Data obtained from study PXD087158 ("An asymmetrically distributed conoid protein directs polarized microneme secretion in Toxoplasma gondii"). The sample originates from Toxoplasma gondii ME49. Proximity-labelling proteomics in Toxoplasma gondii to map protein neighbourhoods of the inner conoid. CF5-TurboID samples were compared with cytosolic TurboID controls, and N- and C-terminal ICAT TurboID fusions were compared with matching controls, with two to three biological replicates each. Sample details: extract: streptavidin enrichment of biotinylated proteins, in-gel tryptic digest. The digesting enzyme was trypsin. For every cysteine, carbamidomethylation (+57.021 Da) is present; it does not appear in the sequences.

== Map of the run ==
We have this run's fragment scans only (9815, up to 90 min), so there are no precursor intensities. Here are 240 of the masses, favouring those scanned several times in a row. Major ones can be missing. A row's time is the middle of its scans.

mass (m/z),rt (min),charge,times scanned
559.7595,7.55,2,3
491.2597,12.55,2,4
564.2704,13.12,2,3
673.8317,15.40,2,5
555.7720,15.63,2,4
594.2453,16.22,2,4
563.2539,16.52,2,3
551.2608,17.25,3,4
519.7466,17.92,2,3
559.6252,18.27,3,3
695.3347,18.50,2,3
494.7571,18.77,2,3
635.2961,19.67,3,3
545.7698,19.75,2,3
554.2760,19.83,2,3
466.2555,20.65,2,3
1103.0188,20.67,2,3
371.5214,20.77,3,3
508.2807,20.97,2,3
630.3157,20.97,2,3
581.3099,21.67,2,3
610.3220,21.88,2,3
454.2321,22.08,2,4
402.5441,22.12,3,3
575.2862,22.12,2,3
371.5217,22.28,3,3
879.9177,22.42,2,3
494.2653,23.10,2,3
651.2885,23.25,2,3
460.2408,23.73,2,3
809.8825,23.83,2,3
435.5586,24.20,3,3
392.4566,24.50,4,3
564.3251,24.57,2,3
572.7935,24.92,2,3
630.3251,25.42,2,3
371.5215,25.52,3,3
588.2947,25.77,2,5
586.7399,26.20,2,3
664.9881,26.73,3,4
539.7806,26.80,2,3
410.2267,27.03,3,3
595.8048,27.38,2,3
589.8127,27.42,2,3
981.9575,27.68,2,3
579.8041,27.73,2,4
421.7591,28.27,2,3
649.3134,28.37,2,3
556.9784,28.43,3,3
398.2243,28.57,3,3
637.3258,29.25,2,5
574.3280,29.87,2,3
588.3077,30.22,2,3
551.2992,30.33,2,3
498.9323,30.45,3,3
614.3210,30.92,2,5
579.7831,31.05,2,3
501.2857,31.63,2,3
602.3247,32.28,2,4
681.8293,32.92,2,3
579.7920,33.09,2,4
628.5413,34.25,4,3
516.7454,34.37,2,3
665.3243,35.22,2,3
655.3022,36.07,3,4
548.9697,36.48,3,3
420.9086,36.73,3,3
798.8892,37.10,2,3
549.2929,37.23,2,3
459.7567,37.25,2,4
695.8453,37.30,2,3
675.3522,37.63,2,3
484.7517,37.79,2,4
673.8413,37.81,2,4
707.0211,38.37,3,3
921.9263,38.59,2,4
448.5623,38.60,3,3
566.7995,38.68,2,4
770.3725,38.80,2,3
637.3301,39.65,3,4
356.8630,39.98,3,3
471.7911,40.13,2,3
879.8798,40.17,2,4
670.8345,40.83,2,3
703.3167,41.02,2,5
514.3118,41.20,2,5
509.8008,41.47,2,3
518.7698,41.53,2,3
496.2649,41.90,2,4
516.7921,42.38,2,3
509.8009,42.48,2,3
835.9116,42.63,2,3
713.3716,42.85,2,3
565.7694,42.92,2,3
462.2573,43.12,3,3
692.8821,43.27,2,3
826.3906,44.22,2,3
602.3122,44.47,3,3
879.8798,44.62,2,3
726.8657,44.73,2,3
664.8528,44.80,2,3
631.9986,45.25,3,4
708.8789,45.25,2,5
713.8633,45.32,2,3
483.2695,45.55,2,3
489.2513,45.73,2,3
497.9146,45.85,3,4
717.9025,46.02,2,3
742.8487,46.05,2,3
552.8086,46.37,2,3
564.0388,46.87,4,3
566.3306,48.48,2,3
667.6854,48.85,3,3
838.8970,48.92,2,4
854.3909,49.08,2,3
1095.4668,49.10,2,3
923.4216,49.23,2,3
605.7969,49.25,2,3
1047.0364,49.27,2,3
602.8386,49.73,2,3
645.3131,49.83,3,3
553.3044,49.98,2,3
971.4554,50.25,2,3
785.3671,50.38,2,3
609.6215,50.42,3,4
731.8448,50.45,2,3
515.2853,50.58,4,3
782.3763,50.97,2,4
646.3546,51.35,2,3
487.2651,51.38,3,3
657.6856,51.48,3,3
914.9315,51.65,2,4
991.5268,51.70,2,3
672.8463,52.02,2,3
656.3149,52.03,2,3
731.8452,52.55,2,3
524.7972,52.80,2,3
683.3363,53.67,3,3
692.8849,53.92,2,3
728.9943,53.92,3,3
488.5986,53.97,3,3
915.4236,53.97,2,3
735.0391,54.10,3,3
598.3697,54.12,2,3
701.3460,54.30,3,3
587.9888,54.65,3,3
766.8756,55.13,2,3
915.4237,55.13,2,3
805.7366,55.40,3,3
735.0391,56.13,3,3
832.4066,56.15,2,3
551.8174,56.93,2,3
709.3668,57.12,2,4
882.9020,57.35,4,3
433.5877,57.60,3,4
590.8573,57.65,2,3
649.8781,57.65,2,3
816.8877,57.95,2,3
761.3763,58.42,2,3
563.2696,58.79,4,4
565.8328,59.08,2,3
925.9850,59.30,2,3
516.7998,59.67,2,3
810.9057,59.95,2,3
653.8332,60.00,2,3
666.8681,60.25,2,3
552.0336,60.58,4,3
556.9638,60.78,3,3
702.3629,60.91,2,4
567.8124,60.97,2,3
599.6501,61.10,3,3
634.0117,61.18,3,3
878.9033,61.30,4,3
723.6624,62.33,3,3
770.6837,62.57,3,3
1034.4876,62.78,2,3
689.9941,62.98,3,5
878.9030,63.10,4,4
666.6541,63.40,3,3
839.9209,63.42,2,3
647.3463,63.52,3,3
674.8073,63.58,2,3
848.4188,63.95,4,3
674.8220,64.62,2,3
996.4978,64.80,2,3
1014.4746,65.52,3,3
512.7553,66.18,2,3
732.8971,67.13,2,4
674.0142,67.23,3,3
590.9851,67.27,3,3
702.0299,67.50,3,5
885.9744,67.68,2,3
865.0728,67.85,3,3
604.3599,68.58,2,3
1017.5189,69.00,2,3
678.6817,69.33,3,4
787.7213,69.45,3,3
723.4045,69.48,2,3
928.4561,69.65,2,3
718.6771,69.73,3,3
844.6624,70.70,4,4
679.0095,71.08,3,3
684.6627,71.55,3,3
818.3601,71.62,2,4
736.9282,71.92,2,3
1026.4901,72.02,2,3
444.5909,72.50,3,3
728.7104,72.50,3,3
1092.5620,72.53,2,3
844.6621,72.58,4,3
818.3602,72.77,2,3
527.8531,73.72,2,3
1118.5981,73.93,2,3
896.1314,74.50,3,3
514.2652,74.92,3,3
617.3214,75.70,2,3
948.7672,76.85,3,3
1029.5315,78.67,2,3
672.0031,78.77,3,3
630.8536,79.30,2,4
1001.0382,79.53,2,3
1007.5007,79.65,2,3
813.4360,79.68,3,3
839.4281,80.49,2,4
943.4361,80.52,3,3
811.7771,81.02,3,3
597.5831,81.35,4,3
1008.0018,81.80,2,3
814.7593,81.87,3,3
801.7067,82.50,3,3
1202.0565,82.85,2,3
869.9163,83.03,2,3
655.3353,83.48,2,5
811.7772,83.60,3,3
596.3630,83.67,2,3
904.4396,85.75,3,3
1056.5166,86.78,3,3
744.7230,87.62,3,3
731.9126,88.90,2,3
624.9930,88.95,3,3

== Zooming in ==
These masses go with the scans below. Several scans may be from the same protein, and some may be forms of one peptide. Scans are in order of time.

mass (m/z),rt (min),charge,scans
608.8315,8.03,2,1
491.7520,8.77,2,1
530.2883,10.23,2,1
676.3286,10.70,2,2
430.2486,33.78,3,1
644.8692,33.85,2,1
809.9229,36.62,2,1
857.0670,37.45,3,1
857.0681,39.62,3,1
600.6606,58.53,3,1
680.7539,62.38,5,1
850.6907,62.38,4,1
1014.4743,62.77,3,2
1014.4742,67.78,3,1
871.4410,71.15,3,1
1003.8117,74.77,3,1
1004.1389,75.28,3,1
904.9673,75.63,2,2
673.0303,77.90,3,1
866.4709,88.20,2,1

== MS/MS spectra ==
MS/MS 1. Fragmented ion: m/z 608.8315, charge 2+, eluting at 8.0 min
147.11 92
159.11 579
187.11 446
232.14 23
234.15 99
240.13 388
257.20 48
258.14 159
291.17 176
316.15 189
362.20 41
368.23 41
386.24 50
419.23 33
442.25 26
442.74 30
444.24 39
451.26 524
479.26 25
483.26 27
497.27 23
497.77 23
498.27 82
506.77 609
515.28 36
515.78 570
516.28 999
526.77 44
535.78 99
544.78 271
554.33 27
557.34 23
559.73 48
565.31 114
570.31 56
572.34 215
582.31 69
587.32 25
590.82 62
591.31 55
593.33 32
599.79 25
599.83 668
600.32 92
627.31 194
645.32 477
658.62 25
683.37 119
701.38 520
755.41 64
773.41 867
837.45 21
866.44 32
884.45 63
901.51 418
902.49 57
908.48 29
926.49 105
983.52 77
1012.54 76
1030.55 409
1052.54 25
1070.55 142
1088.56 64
Peak assignments: 516.28 = y6; 773.41 = y8; 599.83 = parent-H2O++; 506.77 = y10-H2O++; 159.11 = a2; 515.78 = y10++; 451.26 = y9++; 701.38 = b6; 645.32 = y7; 187.11 = b2; 901.51 = y9; 1030.55 = y10; 240.13 = EK-H2O internal; 572.34 = b5; 627.31 = y7-H2O; 316.15 = b3; 291.17 = y3; 258.14 = EK internal; 1070.55 = b11; 683.37 = b6-H2O; 565.31 = y11++; 926.49 = b9; 535.78 = b11++; 234.15 = y2; 600.32 = parent-NH3++; 147.11 = y1; 498.27 = y6-H2O; 983.52 = b10; 1012.54 = y10-H2O; 755.41 = y8-H2O; 386.24 = EKK internal; 257.20 = KK internal; 526.77 = b11-H2O++; 362.20 = y4; 368.23 = EKK-H2O internal; 444.24 = b4; 515.28 = EKKE internal; 419.23 = y5; 442.74 = y9-NH3++; 908.48 = b9-H2O; 554.33 = b5-H2O; 483.26 = b10-H2O++; 442.25 = y9-H2O++; 1052.54 = b11-H2O; 837.45 = b8-H2O
Leading candidate: SVEKKEPGAGSK
ID confidence: secure, 99%

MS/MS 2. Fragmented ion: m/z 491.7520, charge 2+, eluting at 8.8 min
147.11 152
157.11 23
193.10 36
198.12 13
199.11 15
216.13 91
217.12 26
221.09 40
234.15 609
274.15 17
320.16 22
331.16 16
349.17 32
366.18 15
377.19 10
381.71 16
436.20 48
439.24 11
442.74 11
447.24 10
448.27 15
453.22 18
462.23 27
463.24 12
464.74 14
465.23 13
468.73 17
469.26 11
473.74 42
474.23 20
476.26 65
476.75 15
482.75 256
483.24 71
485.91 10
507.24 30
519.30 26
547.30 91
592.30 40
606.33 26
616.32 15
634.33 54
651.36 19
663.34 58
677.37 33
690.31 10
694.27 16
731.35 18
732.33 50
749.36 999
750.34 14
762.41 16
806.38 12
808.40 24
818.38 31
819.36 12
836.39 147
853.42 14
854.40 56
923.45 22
Peak assignments: 749.36 = b7; 234.15 = y2; 482.75 = parent-H2O++; 147.11 = y1; 836.39 = b8; 216.13 = y2-H2O; 547.30 = b5; 483.24 = parent-NH3++; 476.26 = b4; 634.33 = b6; 732.33 = b7-NH3; 436.20 = y4; 221.09 = GY internal; 193.10 = GY-CO internal; 349.17 = y3; 818.38 = b8-H2O; 507.24 = y5; 519.30 = a5; 606.33 = a6; 217.12 = y2-NH3; 808.40 = a8; 320.16 = GYV internal; 731.35 = b7-H2O; 274.15 = b5++; 331.16 = y3-H2O; 366.18 = b7-H2O++; 616.32 = b6-H2O; 448.27 = a4; 819.36 = b8-NH3; 377.19 = b3
Leading candidate: RGYVASDSK
ID confidence: secure, 99%

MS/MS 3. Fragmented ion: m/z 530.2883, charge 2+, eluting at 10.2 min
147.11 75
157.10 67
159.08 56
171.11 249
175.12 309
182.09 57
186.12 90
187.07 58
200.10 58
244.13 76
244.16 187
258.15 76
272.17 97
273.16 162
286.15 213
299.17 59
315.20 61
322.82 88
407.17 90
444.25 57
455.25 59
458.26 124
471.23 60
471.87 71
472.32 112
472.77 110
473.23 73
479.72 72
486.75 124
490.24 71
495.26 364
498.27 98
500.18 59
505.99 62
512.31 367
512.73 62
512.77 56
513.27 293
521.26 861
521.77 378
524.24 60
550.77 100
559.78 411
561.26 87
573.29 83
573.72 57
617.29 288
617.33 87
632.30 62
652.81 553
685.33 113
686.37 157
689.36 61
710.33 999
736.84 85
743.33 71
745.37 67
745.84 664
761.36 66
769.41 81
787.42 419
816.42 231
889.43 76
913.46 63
Peak assignments: 787.42 = y7; 521.77 = parent-NH3++; 816.42 = b8; 244.16 = y2; 273.16 = b3; 686.37 = y6; 458.26 = y8++; 573.29 = y5; 769.41 = y7-H2O; 147.11 = y1; 745.37 = b7; 913.46 = b9; 315.20 = y3; 444.25 = y4
Leading candidate: SGKTLEEAPK
ID confidence: secure, 99%

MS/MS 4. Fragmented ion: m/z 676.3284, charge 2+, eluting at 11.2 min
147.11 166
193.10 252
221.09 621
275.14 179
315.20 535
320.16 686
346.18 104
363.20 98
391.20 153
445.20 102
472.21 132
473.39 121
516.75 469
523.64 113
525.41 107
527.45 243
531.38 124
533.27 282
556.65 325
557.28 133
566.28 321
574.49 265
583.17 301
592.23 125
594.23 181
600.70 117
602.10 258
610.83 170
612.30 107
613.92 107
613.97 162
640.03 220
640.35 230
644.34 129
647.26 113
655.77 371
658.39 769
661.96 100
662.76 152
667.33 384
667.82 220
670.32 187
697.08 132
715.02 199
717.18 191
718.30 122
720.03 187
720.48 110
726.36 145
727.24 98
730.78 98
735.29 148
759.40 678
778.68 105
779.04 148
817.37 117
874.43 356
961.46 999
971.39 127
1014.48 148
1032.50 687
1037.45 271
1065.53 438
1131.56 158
Peak assignments: 961.46 = y9; 1032.50 = y10; 320.16 = b3; 759.40 = y7; 221.09 = b2; 315.20 = y3; 516.75 = y10++; 874.43 = y8; 566.28 = y11++; 1037.45 = b10; 193.10 = a2; 667.82 = parent-NH3++; 147.11 = y1; 1131.56 = y11; 391.20 = b4; 1014.48 = y10-H2O; 557.28 = y11-H2O++; 445.20 = DSKN internal; 363.20 = a4
Leading candidate: GYVASDSKNDPAK
ID confidence: secure, 99%

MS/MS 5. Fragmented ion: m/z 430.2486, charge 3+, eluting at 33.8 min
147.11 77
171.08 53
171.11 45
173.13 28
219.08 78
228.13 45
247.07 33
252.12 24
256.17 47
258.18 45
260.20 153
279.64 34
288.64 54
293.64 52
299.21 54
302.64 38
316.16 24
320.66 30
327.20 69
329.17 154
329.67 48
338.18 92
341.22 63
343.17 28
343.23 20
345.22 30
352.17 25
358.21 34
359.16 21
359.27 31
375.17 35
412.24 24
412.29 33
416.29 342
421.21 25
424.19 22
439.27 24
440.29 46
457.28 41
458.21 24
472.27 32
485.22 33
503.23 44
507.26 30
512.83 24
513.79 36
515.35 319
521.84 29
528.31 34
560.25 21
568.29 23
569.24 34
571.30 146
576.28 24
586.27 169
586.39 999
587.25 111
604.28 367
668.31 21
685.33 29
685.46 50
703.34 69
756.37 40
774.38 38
Peak assignments: 586.39 = y6; 604.28 = b5; 416.29 = y4; 515.35 = y5; 586.27 = b5-H2O; 260.20 = y2; 587.25 = b5-NH3; 219.08 = a2; 147.11 = y1; 703.34 = b6; 327.20 = VAVG internal; 293.64 = b5-H2O++; 685.46 = y7; 256.17 = VGV internal; 171.11 = VA internal; 258.18 = y5++; 228.13 = AVG internal; 503.23 = b4; 457.28 = KQTV internal; 756.37 = b7-H2O; 774.38 = b7; 302.64 = b5++; 375.17 = b3; 358.21 = KQT internal; 485.22 = b4-H2O; 247.07 = b2; 359.27 = y3; 521.84 = y10++; 685.33 = b6-H2O; 343.17 = b6-H2O++; 352.17 = b6++; 576.28 = a5; 252.12 = b4++; 512.83 = y10-H2O++; 343.23 = y7++
Leading candidate: DMKQTVAVGVIK
ID confidence: secure, 99%

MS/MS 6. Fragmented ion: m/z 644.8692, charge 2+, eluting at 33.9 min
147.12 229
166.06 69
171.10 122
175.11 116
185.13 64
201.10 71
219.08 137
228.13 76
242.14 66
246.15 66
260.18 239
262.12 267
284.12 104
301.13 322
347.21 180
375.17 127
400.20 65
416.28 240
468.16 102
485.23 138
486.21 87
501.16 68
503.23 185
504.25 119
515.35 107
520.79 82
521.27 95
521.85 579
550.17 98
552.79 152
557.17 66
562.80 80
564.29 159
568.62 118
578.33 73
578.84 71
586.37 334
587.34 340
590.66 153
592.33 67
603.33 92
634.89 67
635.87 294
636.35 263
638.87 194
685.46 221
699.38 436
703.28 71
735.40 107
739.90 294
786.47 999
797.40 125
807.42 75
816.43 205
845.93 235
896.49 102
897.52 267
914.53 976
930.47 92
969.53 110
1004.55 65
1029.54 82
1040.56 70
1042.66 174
Same neutral mass as scan 5, at another charge and at about the same time. Shared peaks include that scan's b3, b4, y5 and y7.
Peak assignments: 635.87 = parent-H2O++; 636.35 = parent-NH3++; 685.46 = y7; 503.23 = b4; 1042.66 = y10; 485.23 = b4-H2O; 219.08 = a2; 375.17 = b3; 515.35 = y5; 930.47 = b9; 486.21 = b4-NH3; 1029.54 = b10; 562.80 = b11-H2O++; 228.13 = AVG internal; 578.84 = y11-NH3++
Leading candidate: DMKQTVAVGVIK
ID confidence: secure, 99%

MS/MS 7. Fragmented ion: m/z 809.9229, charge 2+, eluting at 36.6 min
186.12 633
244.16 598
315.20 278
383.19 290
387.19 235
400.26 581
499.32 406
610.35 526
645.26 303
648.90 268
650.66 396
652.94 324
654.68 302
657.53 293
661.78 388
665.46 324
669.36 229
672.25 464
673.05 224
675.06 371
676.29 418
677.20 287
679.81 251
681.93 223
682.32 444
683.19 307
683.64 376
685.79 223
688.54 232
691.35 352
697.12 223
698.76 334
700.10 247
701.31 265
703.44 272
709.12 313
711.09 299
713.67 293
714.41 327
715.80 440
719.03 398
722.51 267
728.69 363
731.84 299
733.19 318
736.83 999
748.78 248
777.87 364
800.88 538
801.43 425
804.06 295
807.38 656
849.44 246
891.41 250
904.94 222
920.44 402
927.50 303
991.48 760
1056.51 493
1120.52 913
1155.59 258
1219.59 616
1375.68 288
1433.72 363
Peak assignments: 1120.52 = y10; 991.48 = y9; 186.12 = b2; 1219.59 = y11; 400.26 = b4; 610.35 = b6-H2O; 499.32 = b5; 920.44 = y8; 1433.72 = y13; 1375.68 = b13; 315.20 = y3; 1155.59 = y11-CH4SO
Leading candidate: GKTLVEALDTM[Oxidation]EAPK
ID confidence: secure, 99%

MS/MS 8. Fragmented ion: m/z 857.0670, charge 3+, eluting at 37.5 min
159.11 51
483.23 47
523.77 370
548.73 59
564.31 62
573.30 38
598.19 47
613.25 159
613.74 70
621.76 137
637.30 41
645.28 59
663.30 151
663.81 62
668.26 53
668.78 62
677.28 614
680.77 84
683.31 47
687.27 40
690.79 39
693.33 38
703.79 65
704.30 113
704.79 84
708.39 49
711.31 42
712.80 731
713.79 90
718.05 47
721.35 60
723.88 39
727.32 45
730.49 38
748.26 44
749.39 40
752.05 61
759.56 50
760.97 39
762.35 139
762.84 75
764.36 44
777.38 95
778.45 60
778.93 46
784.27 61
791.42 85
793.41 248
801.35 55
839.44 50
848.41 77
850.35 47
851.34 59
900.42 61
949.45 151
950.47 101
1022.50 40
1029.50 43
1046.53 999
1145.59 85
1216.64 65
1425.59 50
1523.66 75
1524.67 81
Peak assignments: 1046.53 = y10; 712.80 = b12++; 677.28 = b11++; 523.77 = y10++; 613.25 = b10++; 1145.59 = y11; 1524.67 = b13 13C; 1523.66 = b13; 1216.64 = y12; 703.79 = b12-H2O++; 564.31 = y5; 668.78 = b11-NH3++; 548.73 = b9++; 850.35 = b7; 1029.50 = y10-NH3; 573.30 = y11++
Leading candidate: SVEMHHEVM[Oxidation]EQAVPGDNVGFNVK
ID confidence: probable, 85%

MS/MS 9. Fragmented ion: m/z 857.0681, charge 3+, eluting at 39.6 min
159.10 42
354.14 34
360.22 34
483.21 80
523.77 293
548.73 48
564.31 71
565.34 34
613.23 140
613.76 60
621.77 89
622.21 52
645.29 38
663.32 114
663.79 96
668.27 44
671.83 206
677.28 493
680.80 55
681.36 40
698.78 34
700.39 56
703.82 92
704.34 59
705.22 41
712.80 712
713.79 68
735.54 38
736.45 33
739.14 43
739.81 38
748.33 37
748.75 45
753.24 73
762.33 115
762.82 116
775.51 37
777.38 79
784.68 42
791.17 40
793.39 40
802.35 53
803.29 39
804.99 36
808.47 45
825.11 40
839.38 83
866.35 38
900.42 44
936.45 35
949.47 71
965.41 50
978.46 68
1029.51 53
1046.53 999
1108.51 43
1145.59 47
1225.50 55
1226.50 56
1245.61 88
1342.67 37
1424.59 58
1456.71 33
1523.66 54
Same precursor as scan 8, but 2 min later. A modification may sit on another residue here, which would move the fragments between the two sites. The peaks in common include scan 8's b9++, b11++, b12++, b13, y5, y10, y10++ and y11.
Peak assignments: 1046.53 = y10; 712.80 = b12++; 677.28 = b11++; 523.77 = y10++; 762.33 = b13++; 839.38 = b15++; 483.21 = b8++; 949.47 = y9; 564.31 = y5; 1424.59 = b12; 1226.50 = b10 13C; 1225.50 = b10; 1523.66 = b13; 1029.51 = y10-NH3; 802.35 = b14-NH3++; 965.41 = b8; 548.73 = b9++; 1145.59 = y11; 866.35 = b7; 1456.71 = y14-NH3
Leading candidate: SVEM[Oxidation]HHEVMEQAVPGDNVGFNVK
ID confidence: secure, 98%

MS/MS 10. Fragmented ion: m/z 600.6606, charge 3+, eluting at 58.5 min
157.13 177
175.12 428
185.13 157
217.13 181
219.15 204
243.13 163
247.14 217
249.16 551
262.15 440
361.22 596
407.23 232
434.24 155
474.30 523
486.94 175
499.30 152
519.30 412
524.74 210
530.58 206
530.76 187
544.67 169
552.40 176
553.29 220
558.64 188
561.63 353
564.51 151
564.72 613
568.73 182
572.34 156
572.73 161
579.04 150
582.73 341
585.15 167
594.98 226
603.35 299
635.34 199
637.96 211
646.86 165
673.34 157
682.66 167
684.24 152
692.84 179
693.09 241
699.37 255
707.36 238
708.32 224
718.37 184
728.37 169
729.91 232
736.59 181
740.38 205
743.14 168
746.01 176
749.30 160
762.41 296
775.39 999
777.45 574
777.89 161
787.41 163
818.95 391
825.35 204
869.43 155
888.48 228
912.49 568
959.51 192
Peak assignments: 775.39 = y7; 361.22 = y3; 912.49 = b8; 249.16 = a2; 474.30 = y4; 262.15 = y2; 175.12 = y1; 818.95 = y15++; 603.35 = y5; 762.41 = y14++; 888.48 = y8; 959.51 = y9; 718.37 = y6; 728.37 = b6
Leading candidate: YLNVHTLAIGDELVSR
ID confidence: secure, 99%

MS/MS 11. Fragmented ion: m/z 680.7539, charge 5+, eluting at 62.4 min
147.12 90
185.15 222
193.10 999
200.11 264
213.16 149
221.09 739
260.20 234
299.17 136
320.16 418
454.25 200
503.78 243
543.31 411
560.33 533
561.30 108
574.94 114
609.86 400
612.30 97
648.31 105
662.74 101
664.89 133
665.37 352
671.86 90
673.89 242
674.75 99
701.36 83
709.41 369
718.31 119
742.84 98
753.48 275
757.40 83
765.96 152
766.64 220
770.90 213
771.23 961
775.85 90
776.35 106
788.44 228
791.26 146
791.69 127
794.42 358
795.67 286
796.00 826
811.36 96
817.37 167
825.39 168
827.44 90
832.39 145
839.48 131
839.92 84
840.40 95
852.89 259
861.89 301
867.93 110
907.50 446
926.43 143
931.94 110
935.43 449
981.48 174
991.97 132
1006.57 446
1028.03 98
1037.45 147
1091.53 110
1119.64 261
Against scan 4, the neutral mass is about 2048.09 Da heavier. Recurring here: that scan's b2, b3 and b10.
Peak assignments: 193.10 = a2; 221.09 = b2; 560.33 = y10++; 935.43 = b18++; 1006.57 = y9; 907.50 = y8; 320.16 = b3; 543.31 = y5; 609.86 = y11++; 709.41 = y13++; 794.42 = y7; 665.37 = y12-NH3++; 861.89 = b17++; 1119.64 = y10; 852.89 = b17-H2O++; 503.78 = y9++; 673.89 = y12++; 260.20 = y2; 788.44 = y22+++; 454.25 = y8++; 765.96 = y14++; 213.16 = VI internal; 1037.45 = b10; 926.43 = b18-H2O++; 664.89 = y12-H2O++; 991.97 = b19++; 839.48 = y15++; 776.35 = b15++ 13C; 811.36 = b16++; 775.85 = b15++
Leading candidate: GYVASDSKNDPAKGCATFLAQVIVLNHPGEIK
ID confidence: secure, 99%

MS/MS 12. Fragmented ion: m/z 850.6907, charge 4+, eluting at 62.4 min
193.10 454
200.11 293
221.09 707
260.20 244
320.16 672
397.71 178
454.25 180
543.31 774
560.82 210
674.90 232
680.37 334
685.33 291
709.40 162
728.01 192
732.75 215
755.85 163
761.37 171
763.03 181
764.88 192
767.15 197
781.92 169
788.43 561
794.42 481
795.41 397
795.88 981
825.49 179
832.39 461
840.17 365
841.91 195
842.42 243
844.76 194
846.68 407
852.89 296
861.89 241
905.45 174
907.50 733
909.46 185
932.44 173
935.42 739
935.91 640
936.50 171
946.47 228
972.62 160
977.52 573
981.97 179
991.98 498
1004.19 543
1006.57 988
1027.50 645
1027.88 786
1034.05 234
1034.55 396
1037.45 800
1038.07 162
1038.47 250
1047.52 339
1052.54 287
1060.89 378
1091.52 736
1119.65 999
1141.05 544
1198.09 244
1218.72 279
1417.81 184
The same neutral mass as scan 11, at another charge and at about the same time. Shared peaks include that scan's y2, y5, y7, y8, y8++, y9, y10 and y22+++.
Peak assignments: 1119.65 = y10; 1006.57 = y9; 1037.45 = b10; 543.31 = y5; 935.42 = b18++; 1091.52 = b21++; 907.50 = y8; 221.09 = b2; 320.16 = b3; 788.43 = y22+++; 1141.05 = b22++; 794.42 = y7; 193.10 = a2; 1034.55 = y19++ 13C; 1047.52 = b30+++; 680.37 = y6; 852.89 = b17-H2O++; 685.33 = b20+++; 1218.72 = y11; 260.20 = y2; 861.89 = b17++; 1034.05 = y19++; 728.01 = b21+++; 1417.81 = y13; 454.25 = y8++; 397.71 = y7++; 936.50 = y26+++
Leading candidate: GYVASDSKNDPAKGCATFLAQVIVLNHPGEIK
ID confidence: secure, 99%

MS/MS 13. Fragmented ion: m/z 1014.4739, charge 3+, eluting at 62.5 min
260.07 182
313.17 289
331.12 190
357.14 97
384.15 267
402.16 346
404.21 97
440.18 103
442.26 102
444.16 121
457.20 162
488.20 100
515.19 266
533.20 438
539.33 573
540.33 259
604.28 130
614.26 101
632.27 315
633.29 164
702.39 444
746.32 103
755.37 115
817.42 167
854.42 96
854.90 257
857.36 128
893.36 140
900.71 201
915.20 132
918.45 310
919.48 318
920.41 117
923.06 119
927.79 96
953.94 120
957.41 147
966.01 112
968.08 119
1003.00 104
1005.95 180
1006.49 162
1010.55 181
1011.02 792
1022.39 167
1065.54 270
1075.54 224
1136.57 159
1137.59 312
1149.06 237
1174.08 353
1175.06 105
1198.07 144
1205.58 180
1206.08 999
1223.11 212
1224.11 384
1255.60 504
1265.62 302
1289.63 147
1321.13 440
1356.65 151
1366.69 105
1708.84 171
Peak assignments: 539.33 = y5; 702.39 = y6; 533.20 = b6; 402.16 = b5; 632.27 = b7; 1265.62 = y11; 1065.54 = y9; 384.15 = b5-H2O; 515.19 = b6-H2O; 331.12 = b4; 1205.58 = y21++; 1022.39 = b10; 817.42 = y7; 1136.57 = y10; 604.28 = a7; 746.32 = b8; 614.26 = b7-H2O; 854.42 = y15++
Leading candidate: SGDAAMVNM[Oxidation]EPSKPM[Oxidation]VVEAFTDYPPLGR
ID confidence: secure, 99%

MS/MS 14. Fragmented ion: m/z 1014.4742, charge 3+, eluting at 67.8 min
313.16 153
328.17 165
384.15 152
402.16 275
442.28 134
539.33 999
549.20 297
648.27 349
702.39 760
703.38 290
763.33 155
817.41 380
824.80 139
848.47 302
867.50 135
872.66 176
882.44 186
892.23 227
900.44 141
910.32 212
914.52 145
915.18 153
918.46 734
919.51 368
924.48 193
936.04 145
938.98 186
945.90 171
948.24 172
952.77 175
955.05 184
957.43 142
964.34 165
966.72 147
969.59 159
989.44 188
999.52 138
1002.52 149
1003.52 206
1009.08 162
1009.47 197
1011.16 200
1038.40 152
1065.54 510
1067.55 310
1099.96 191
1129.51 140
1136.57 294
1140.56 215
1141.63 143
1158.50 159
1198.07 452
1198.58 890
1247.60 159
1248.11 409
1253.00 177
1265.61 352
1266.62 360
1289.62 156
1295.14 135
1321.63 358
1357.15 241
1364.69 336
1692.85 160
Same precursor as scan 13, but 5 min later. A modification may sit on another residue here, which would move the fragments between the two sites. Recurring here: that scan's b5, y5, y6, y7, y9, y10 and y11.
Peak assignments: 539.33 = y5; 702.39 = y6; 1065.54 = y9; 817.41 = y7; 1266.62 = y11 13C; 1265.61 = y11; 648.27 = b7; 1364.69 = y12; 549.20 = b6; 1136.57 = y10; 402.16 = b5; 1140.56 = y20++; 328.17 = PMV internal; 1247.60 = y11-H2O; 384.15 = b5-H2O; 1002.52 = y18++; 442.28 = y4
Leading candidate: SGDAAM[Oxidation]VNM[Oxidation]EPSKPMVVEAFTDYPPLGR
ID confidence: secure, 98%

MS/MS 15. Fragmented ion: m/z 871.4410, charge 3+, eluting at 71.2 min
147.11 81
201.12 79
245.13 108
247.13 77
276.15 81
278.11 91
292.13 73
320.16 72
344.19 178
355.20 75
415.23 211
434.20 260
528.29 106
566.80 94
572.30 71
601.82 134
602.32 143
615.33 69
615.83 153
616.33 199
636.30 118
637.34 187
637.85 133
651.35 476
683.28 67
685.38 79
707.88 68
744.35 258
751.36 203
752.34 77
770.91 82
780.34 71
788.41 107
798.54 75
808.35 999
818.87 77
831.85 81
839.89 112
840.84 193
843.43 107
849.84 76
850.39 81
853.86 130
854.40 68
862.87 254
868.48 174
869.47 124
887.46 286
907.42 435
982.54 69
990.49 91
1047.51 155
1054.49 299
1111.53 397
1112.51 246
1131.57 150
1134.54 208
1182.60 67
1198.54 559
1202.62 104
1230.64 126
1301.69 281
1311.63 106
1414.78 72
Peak assignments: 808.35 = y7; 1198.54 = y11; 651.35 = b12++; 907.42 = y8; 1054.49 = y9; 887.46 = b8; 1301.69 = b12; 744.35 = y7-CH4SO; 415.23 = PFVA internal; 1134.54 = y11-CH4SO; 616.33 = b11++ 13C; 1047.51 = y10-CH4SO; 615.83 = b11++; 636.30 = y5; 245.13 = PF internal; 843.43 = y8-CH4SO; 1311.63 = y12; 278.11 = YN internal; 990.49 = y9-CH4SO; 770.91 = b15-H2O++; 276.15 = y2; 147.11 = y1; 355.20 = PEK internal; 292.13 = SGF internal; 1414.78 = b13; 320.16 = b3
Leading candidate: VGYNPEKVPFVAISGFVGDNM[Oxidation]VEK
ID confidence: secure, 99%

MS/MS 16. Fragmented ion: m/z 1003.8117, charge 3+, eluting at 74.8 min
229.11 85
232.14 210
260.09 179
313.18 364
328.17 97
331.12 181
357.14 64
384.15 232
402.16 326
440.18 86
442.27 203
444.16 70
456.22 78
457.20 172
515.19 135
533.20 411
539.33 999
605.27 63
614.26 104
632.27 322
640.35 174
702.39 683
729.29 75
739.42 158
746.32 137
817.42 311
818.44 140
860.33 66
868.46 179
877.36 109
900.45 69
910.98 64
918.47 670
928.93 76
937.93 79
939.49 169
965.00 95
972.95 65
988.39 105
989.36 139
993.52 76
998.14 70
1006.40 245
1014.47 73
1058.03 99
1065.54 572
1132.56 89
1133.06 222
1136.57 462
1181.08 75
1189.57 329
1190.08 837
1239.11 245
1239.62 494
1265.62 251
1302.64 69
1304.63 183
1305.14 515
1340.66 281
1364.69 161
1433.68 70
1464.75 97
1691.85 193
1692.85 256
Against scan 13, this peptide measures about 31.99 Da lighter. Recurring here: that scan's b6, b7, y5, y6, y7, y9, y10 and y11.
Peak assignments: 539.33 = y5; 702.39 = y6; 918.47 = y8; 1065.54 = y9; 1305.14 = y23++ 13C; 1239.62 = y22++ 13C; 1136.57 = y10; 533.20 = b6; 402.16 = b5; 632.27 = b7; 817.42 = y7; 1692.85 = y15 13C; 1265.62 = y11; 1239.11 = y22++; 1006.40 = b10; 384.15 = b5-H2O; 1133.06 = y20++ 13C; 1691.85 = y15; 1304.63 = y23++; 331.12 = b4; 260.09 = b3; 640.35 = PSKPMV internal; 1364.69 = y12; 989.36 = b10-NH3; 515.19 = b6-H2O; 877.36 = b9; 988.39 = b10-H2O; 614.26 = b7-H2O; 1058.03 = y19-H2O++; 328.17 = PMV internal; 1132.56 = y20++; 993.52 = y18-H2O++; 1181.08 = y21-NH3++; 729.29 = b8-NH3; 998.14 = parent-NH3+++; 900.45 = y8-H2O; 860.33 = b9-NH3; 972.95 = b19++
Leading candidate: SGDAAMVNMEPSKPMVVEAFTDYPPLGR
ID confidence: secure, 99%

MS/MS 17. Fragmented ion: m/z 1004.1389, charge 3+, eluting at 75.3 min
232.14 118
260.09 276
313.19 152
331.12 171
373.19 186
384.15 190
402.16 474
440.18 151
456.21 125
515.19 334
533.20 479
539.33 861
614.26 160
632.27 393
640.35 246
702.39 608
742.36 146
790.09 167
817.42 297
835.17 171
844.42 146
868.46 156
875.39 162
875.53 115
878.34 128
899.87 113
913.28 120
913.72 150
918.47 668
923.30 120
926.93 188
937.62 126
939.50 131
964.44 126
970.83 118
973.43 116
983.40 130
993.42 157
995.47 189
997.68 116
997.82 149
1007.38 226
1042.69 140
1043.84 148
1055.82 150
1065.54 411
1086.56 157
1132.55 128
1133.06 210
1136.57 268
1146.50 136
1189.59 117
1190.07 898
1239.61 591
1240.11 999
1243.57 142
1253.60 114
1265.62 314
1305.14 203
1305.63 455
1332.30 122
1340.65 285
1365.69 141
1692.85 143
Against scan 16, this peptide measures about 0.98 Da heavier. Recurring here: scan 16's y5, y6, y7, y8, y9, y10, y11 and y20++. Shifted by that mass, divided by the ion's charge: that scan's b9 to 878.34, b10 to 1007.38, b19++ to 973.43, y22++ to 1239.61.
Peak assignments: 1240.11 = y22++ 13C; 1190.07 = y21++; 539.33 = y5; 918.47 = y8; 702.39 = y6; 1239.61 = y22++; 533.20 = b6; 402.16 = b5; 1065.54 = y9; 632.27 = b7; 515.19 = b6-H2O; 1265.62 = y11; 817.42 = y7; 1340.65 = y24++; 260.09 = b3; 1136.57 = y10; 640.35 = PSKPMV internal; 1007.38 = b10; 1133.06 = y20++ 13C; 384.15 = b5-H2O; 373.19 = AAMV internal; 331.12 = b4; 614.26 = b7-H2O; 313.19 = PSK internal; 1146.50 = b22-NH3++; 1132.55 = y20++; 878.34 = b9; 964.44 = b19-H2O++; 232.14 = y2; 973.43 = b19++
Leading candidate: SGDAAMVN[Deamidated]MEPSKPMVVEAFTDYPPLGR
ID confidence: probable, 95%

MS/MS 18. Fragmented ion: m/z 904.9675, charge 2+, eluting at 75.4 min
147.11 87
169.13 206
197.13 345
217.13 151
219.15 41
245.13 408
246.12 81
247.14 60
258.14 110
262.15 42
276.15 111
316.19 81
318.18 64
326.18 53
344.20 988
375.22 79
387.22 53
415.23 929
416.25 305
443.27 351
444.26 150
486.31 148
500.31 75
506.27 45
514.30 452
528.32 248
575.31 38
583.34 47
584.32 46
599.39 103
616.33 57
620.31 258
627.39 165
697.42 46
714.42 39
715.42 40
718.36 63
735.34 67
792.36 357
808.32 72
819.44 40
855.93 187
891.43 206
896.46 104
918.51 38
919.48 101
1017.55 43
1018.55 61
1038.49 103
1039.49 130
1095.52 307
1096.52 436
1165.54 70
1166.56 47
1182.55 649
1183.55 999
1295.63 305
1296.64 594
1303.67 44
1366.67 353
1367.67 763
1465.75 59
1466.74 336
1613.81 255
Peak assignments: 344.20 = b3; 415.23 = PFVA internal; 1182.55 = y11; 514.30 = b5; 245.13 = PF internal; 792.36 = y7; 1366.67 = y13; 443.27 = b4; 197.13 = b2; 1095.52 = y10; 1295.63 = y12; 620.31 = y5; 528.32 = PFVAI internal; 169.13 = a2; 891.43 = y8; 627.39 = b6; 217.13 = PF-CO internal; 486.31 = a5; 1039.49 = y9 13C; 276.15 = y2; 258.14 = y2-H2O; 896.46 = parent-NH3++; 1038.49 = y9; 147.11 = y1; 375.22 = y3; 735.34 = y6; 318.18 = FVA internal; 1465.75 = y14; 506.27 = y4; 1303.67 = b13; 714.42 = b7; 918.51 = b9
Leading candidate: VPFVAISGFVGDNMVEK
ID confidence: secure, 99%

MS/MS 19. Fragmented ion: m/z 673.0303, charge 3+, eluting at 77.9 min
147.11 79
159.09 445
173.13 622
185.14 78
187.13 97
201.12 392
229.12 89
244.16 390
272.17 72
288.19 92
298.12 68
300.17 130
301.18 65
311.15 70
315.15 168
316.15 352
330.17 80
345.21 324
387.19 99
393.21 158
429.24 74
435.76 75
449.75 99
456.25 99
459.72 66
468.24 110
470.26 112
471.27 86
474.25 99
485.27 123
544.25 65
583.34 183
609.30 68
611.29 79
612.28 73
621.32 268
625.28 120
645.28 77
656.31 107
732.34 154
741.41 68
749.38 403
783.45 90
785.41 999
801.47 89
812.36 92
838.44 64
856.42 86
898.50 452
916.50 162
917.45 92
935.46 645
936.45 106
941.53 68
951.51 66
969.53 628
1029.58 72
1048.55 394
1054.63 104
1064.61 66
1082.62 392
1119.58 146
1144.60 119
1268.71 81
Peak assignments: 785.41 = b7; 935.46 = y7; 969.53 = b9; 898.50 = b8; 159.09 = W immonium; 749.38 = y6; 1048.55 = y8; 1082.62 = b10; 244.16 = y2; 621.32 = y5; 393.21 = b7++; 1119.58 = y9; 300.17 = LW internal; 485.27 = b9++; 468.24 = y7++; 1054.63 = a10; 449.75 = b8++; 474.25 = y4; 456.25 = b4; 917.45 = y7-H2O; 229.12 = y4-NH3++; 1268.71 = b11; 330.17 = TID internal; 147.11 = y1; 1064.61 = b10-H2O; 459.72 = y7-NH3++
Leading candidate: ERGITIDIALWQFETPK
ID confidence: secure, 99%

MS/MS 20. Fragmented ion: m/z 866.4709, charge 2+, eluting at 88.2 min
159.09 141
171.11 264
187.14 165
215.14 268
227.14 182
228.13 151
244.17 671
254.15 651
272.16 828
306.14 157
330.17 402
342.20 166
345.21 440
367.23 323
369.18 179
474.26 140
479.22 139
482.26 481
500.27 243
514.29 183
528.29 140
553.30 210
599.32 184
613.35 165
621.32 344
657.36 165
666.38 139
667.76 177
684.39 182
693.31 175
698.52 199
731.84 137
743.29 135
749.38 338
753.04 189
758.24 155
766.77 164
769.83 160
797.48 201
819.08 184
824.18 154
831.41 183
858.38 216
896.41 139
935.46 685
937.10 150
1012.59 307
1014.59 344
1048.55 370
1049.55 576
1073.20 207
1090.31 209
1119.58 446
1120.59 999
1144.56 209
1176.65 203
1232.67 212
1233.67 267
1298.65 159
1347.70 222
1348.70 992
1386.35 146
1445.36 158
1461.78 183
Relative to scan 19, the neutral mass is about 285.14 Da lighter. The peaks in common include scan 19's y2, y4, y5, y6, y7, y8 and y9. Shifted by that mass: scan 19's b4 to 171.11 (b2 here), b7 to 500.27 (b5 here), b8 to 613.35 (b6 here), b9 to 684.39 (b7 here), b10 to 797.48 (b8 here).
Peak assignments: 272.16 = b3; 935.46 = y7; 244.17 = y2; 254.15 = b3-H2O; 482.26 = b5-H2O; 1119.58 = y9; 345.21 = y3; 330.17 = TID internal; 1048.55 = y8; 621.32 = y5; 749.38 = y6; 367.23 = b4-H2O; 215.14 = IT internal; 1233.67 = y10 13C; 171.11 = b2; 500.27 = b5; 1347.70 = y11; 1232.67 = y10; 797.48 = b8; 227.14 = y2-NH3; 684.39 = b7; 342.20 = IDI internal; 187.14 = IT-CO internal; 613.35 = b6; 159.09 = W immonium; 474.26 = y4; 666.38 = b7-H2O
Leading candidate: GITIDIALWQFETPK
ID confidence: secure, 99%

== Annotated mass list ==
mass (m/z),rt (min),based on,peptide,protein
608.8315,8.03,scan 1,SVEKKEPGAGSK,Elongation factor 1-alpha (A0A125YKL3)
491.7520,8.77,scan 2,RGYVASDSK,Elongation factor 1-alpha (A0A125YKL3)
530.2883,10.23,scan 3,SGKTLEEAPK,Elongation factor 1-alpha (A0A125YKL3)
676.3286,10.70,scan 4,GYVASDSKNDPAK,Elongation factor 1-alpha (A0A125YKL3)
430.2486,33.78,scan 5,DMKQTVAVGVIK,Elongation factor 1-alpha (A0A125YKL3)
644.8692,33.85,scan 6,DMKQTVAVGVIK,Elongation factor 1-alpha (A0A125YKL3)
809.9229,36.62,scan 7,GKTLVEALDTM[Oxidation]EAPK,Elongation factor 1-alpha (A0A125YKL3)
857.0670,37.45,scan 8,SVEMHHEVM[Oxidation]EQAVPGDNVGFNVK,Elongation factor 1-alpha (A0A125YKL3)
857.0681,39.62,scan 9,SVEM[Oxidation]HHEVMEQAVPGDNVGFNVK,Elongation factor 1-alpha (A0A125YKL3)
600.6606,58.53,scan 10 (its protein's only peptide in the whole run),YLNVHTLAIGDELVSR,molybdopterin adenylyltransferase (A0A125YLI8) (rests on one peptide)
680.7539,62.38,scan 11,GYVASDSKNDPAKGCATFLAQVIVLNHPGEIK,Elongation factor 1-alpha (A0A125YKL3)
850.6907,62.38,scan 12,GYVASDSKNDPAKGCATFLAQVIVLNHPGEIK,Elongation factor 1-alpha (A0A125YKL3)
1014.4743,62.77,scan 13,SGDAAMVNM[Oxidation]EPSKPM[Oxidation]VVEAFTDYPPLGR,Elongation factor 1-alpha (A0A125YKL3)
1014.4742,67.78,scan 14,SGDAAM[Oxidation]VNM[Oxidation]EPSKPMVVEAFTDYPPLGR,Elongation factor 1-alpha (A0A125YKL3)
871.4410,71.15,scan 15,VGYNPEKVPFVAISGFVGDNM[Oxidation]VEK,Elongation factor 1-alpha (A0A125YKL3)
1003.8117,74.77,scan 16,SGDAAMVNMEPSKPMVVEAFTDYPPLGR,Elongation factor 1-alpha (A0A125YKL3)
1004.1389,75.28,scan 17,SGDAAMVN[Deamidated]MEPSKPMVVEAFTDYPPLGR,Elongation factor 1-alpha (A0A125YKL3)
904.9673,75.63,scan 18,VPFVAISGFVGDNMVEK,Elongation factor 1-alpha (A0A125YKL3)
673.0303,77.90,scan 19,ERGITIDIALWQFETPK,Elongation factor 1-alpha (A0A125YKL3)
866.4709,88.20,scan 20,GITIDIALWQFETPK,Elongation factor 1-alpha (A0A125YKL3)

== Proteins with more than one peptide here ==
- Scans 1, 2, 3, 4, 5, 6, 7, 8, 9, 11, 12, 13, 14, 15, 16, 17, 18, 19 and 20: 13 peptides of Elongation factor 1-alpha (TGME49_286420, A0A125YKL3). These scans cover residues 68-84, 179-202, 211-225, 277-299, 308-340, 369-378, 382-409 and 414-437 of its 448 residues.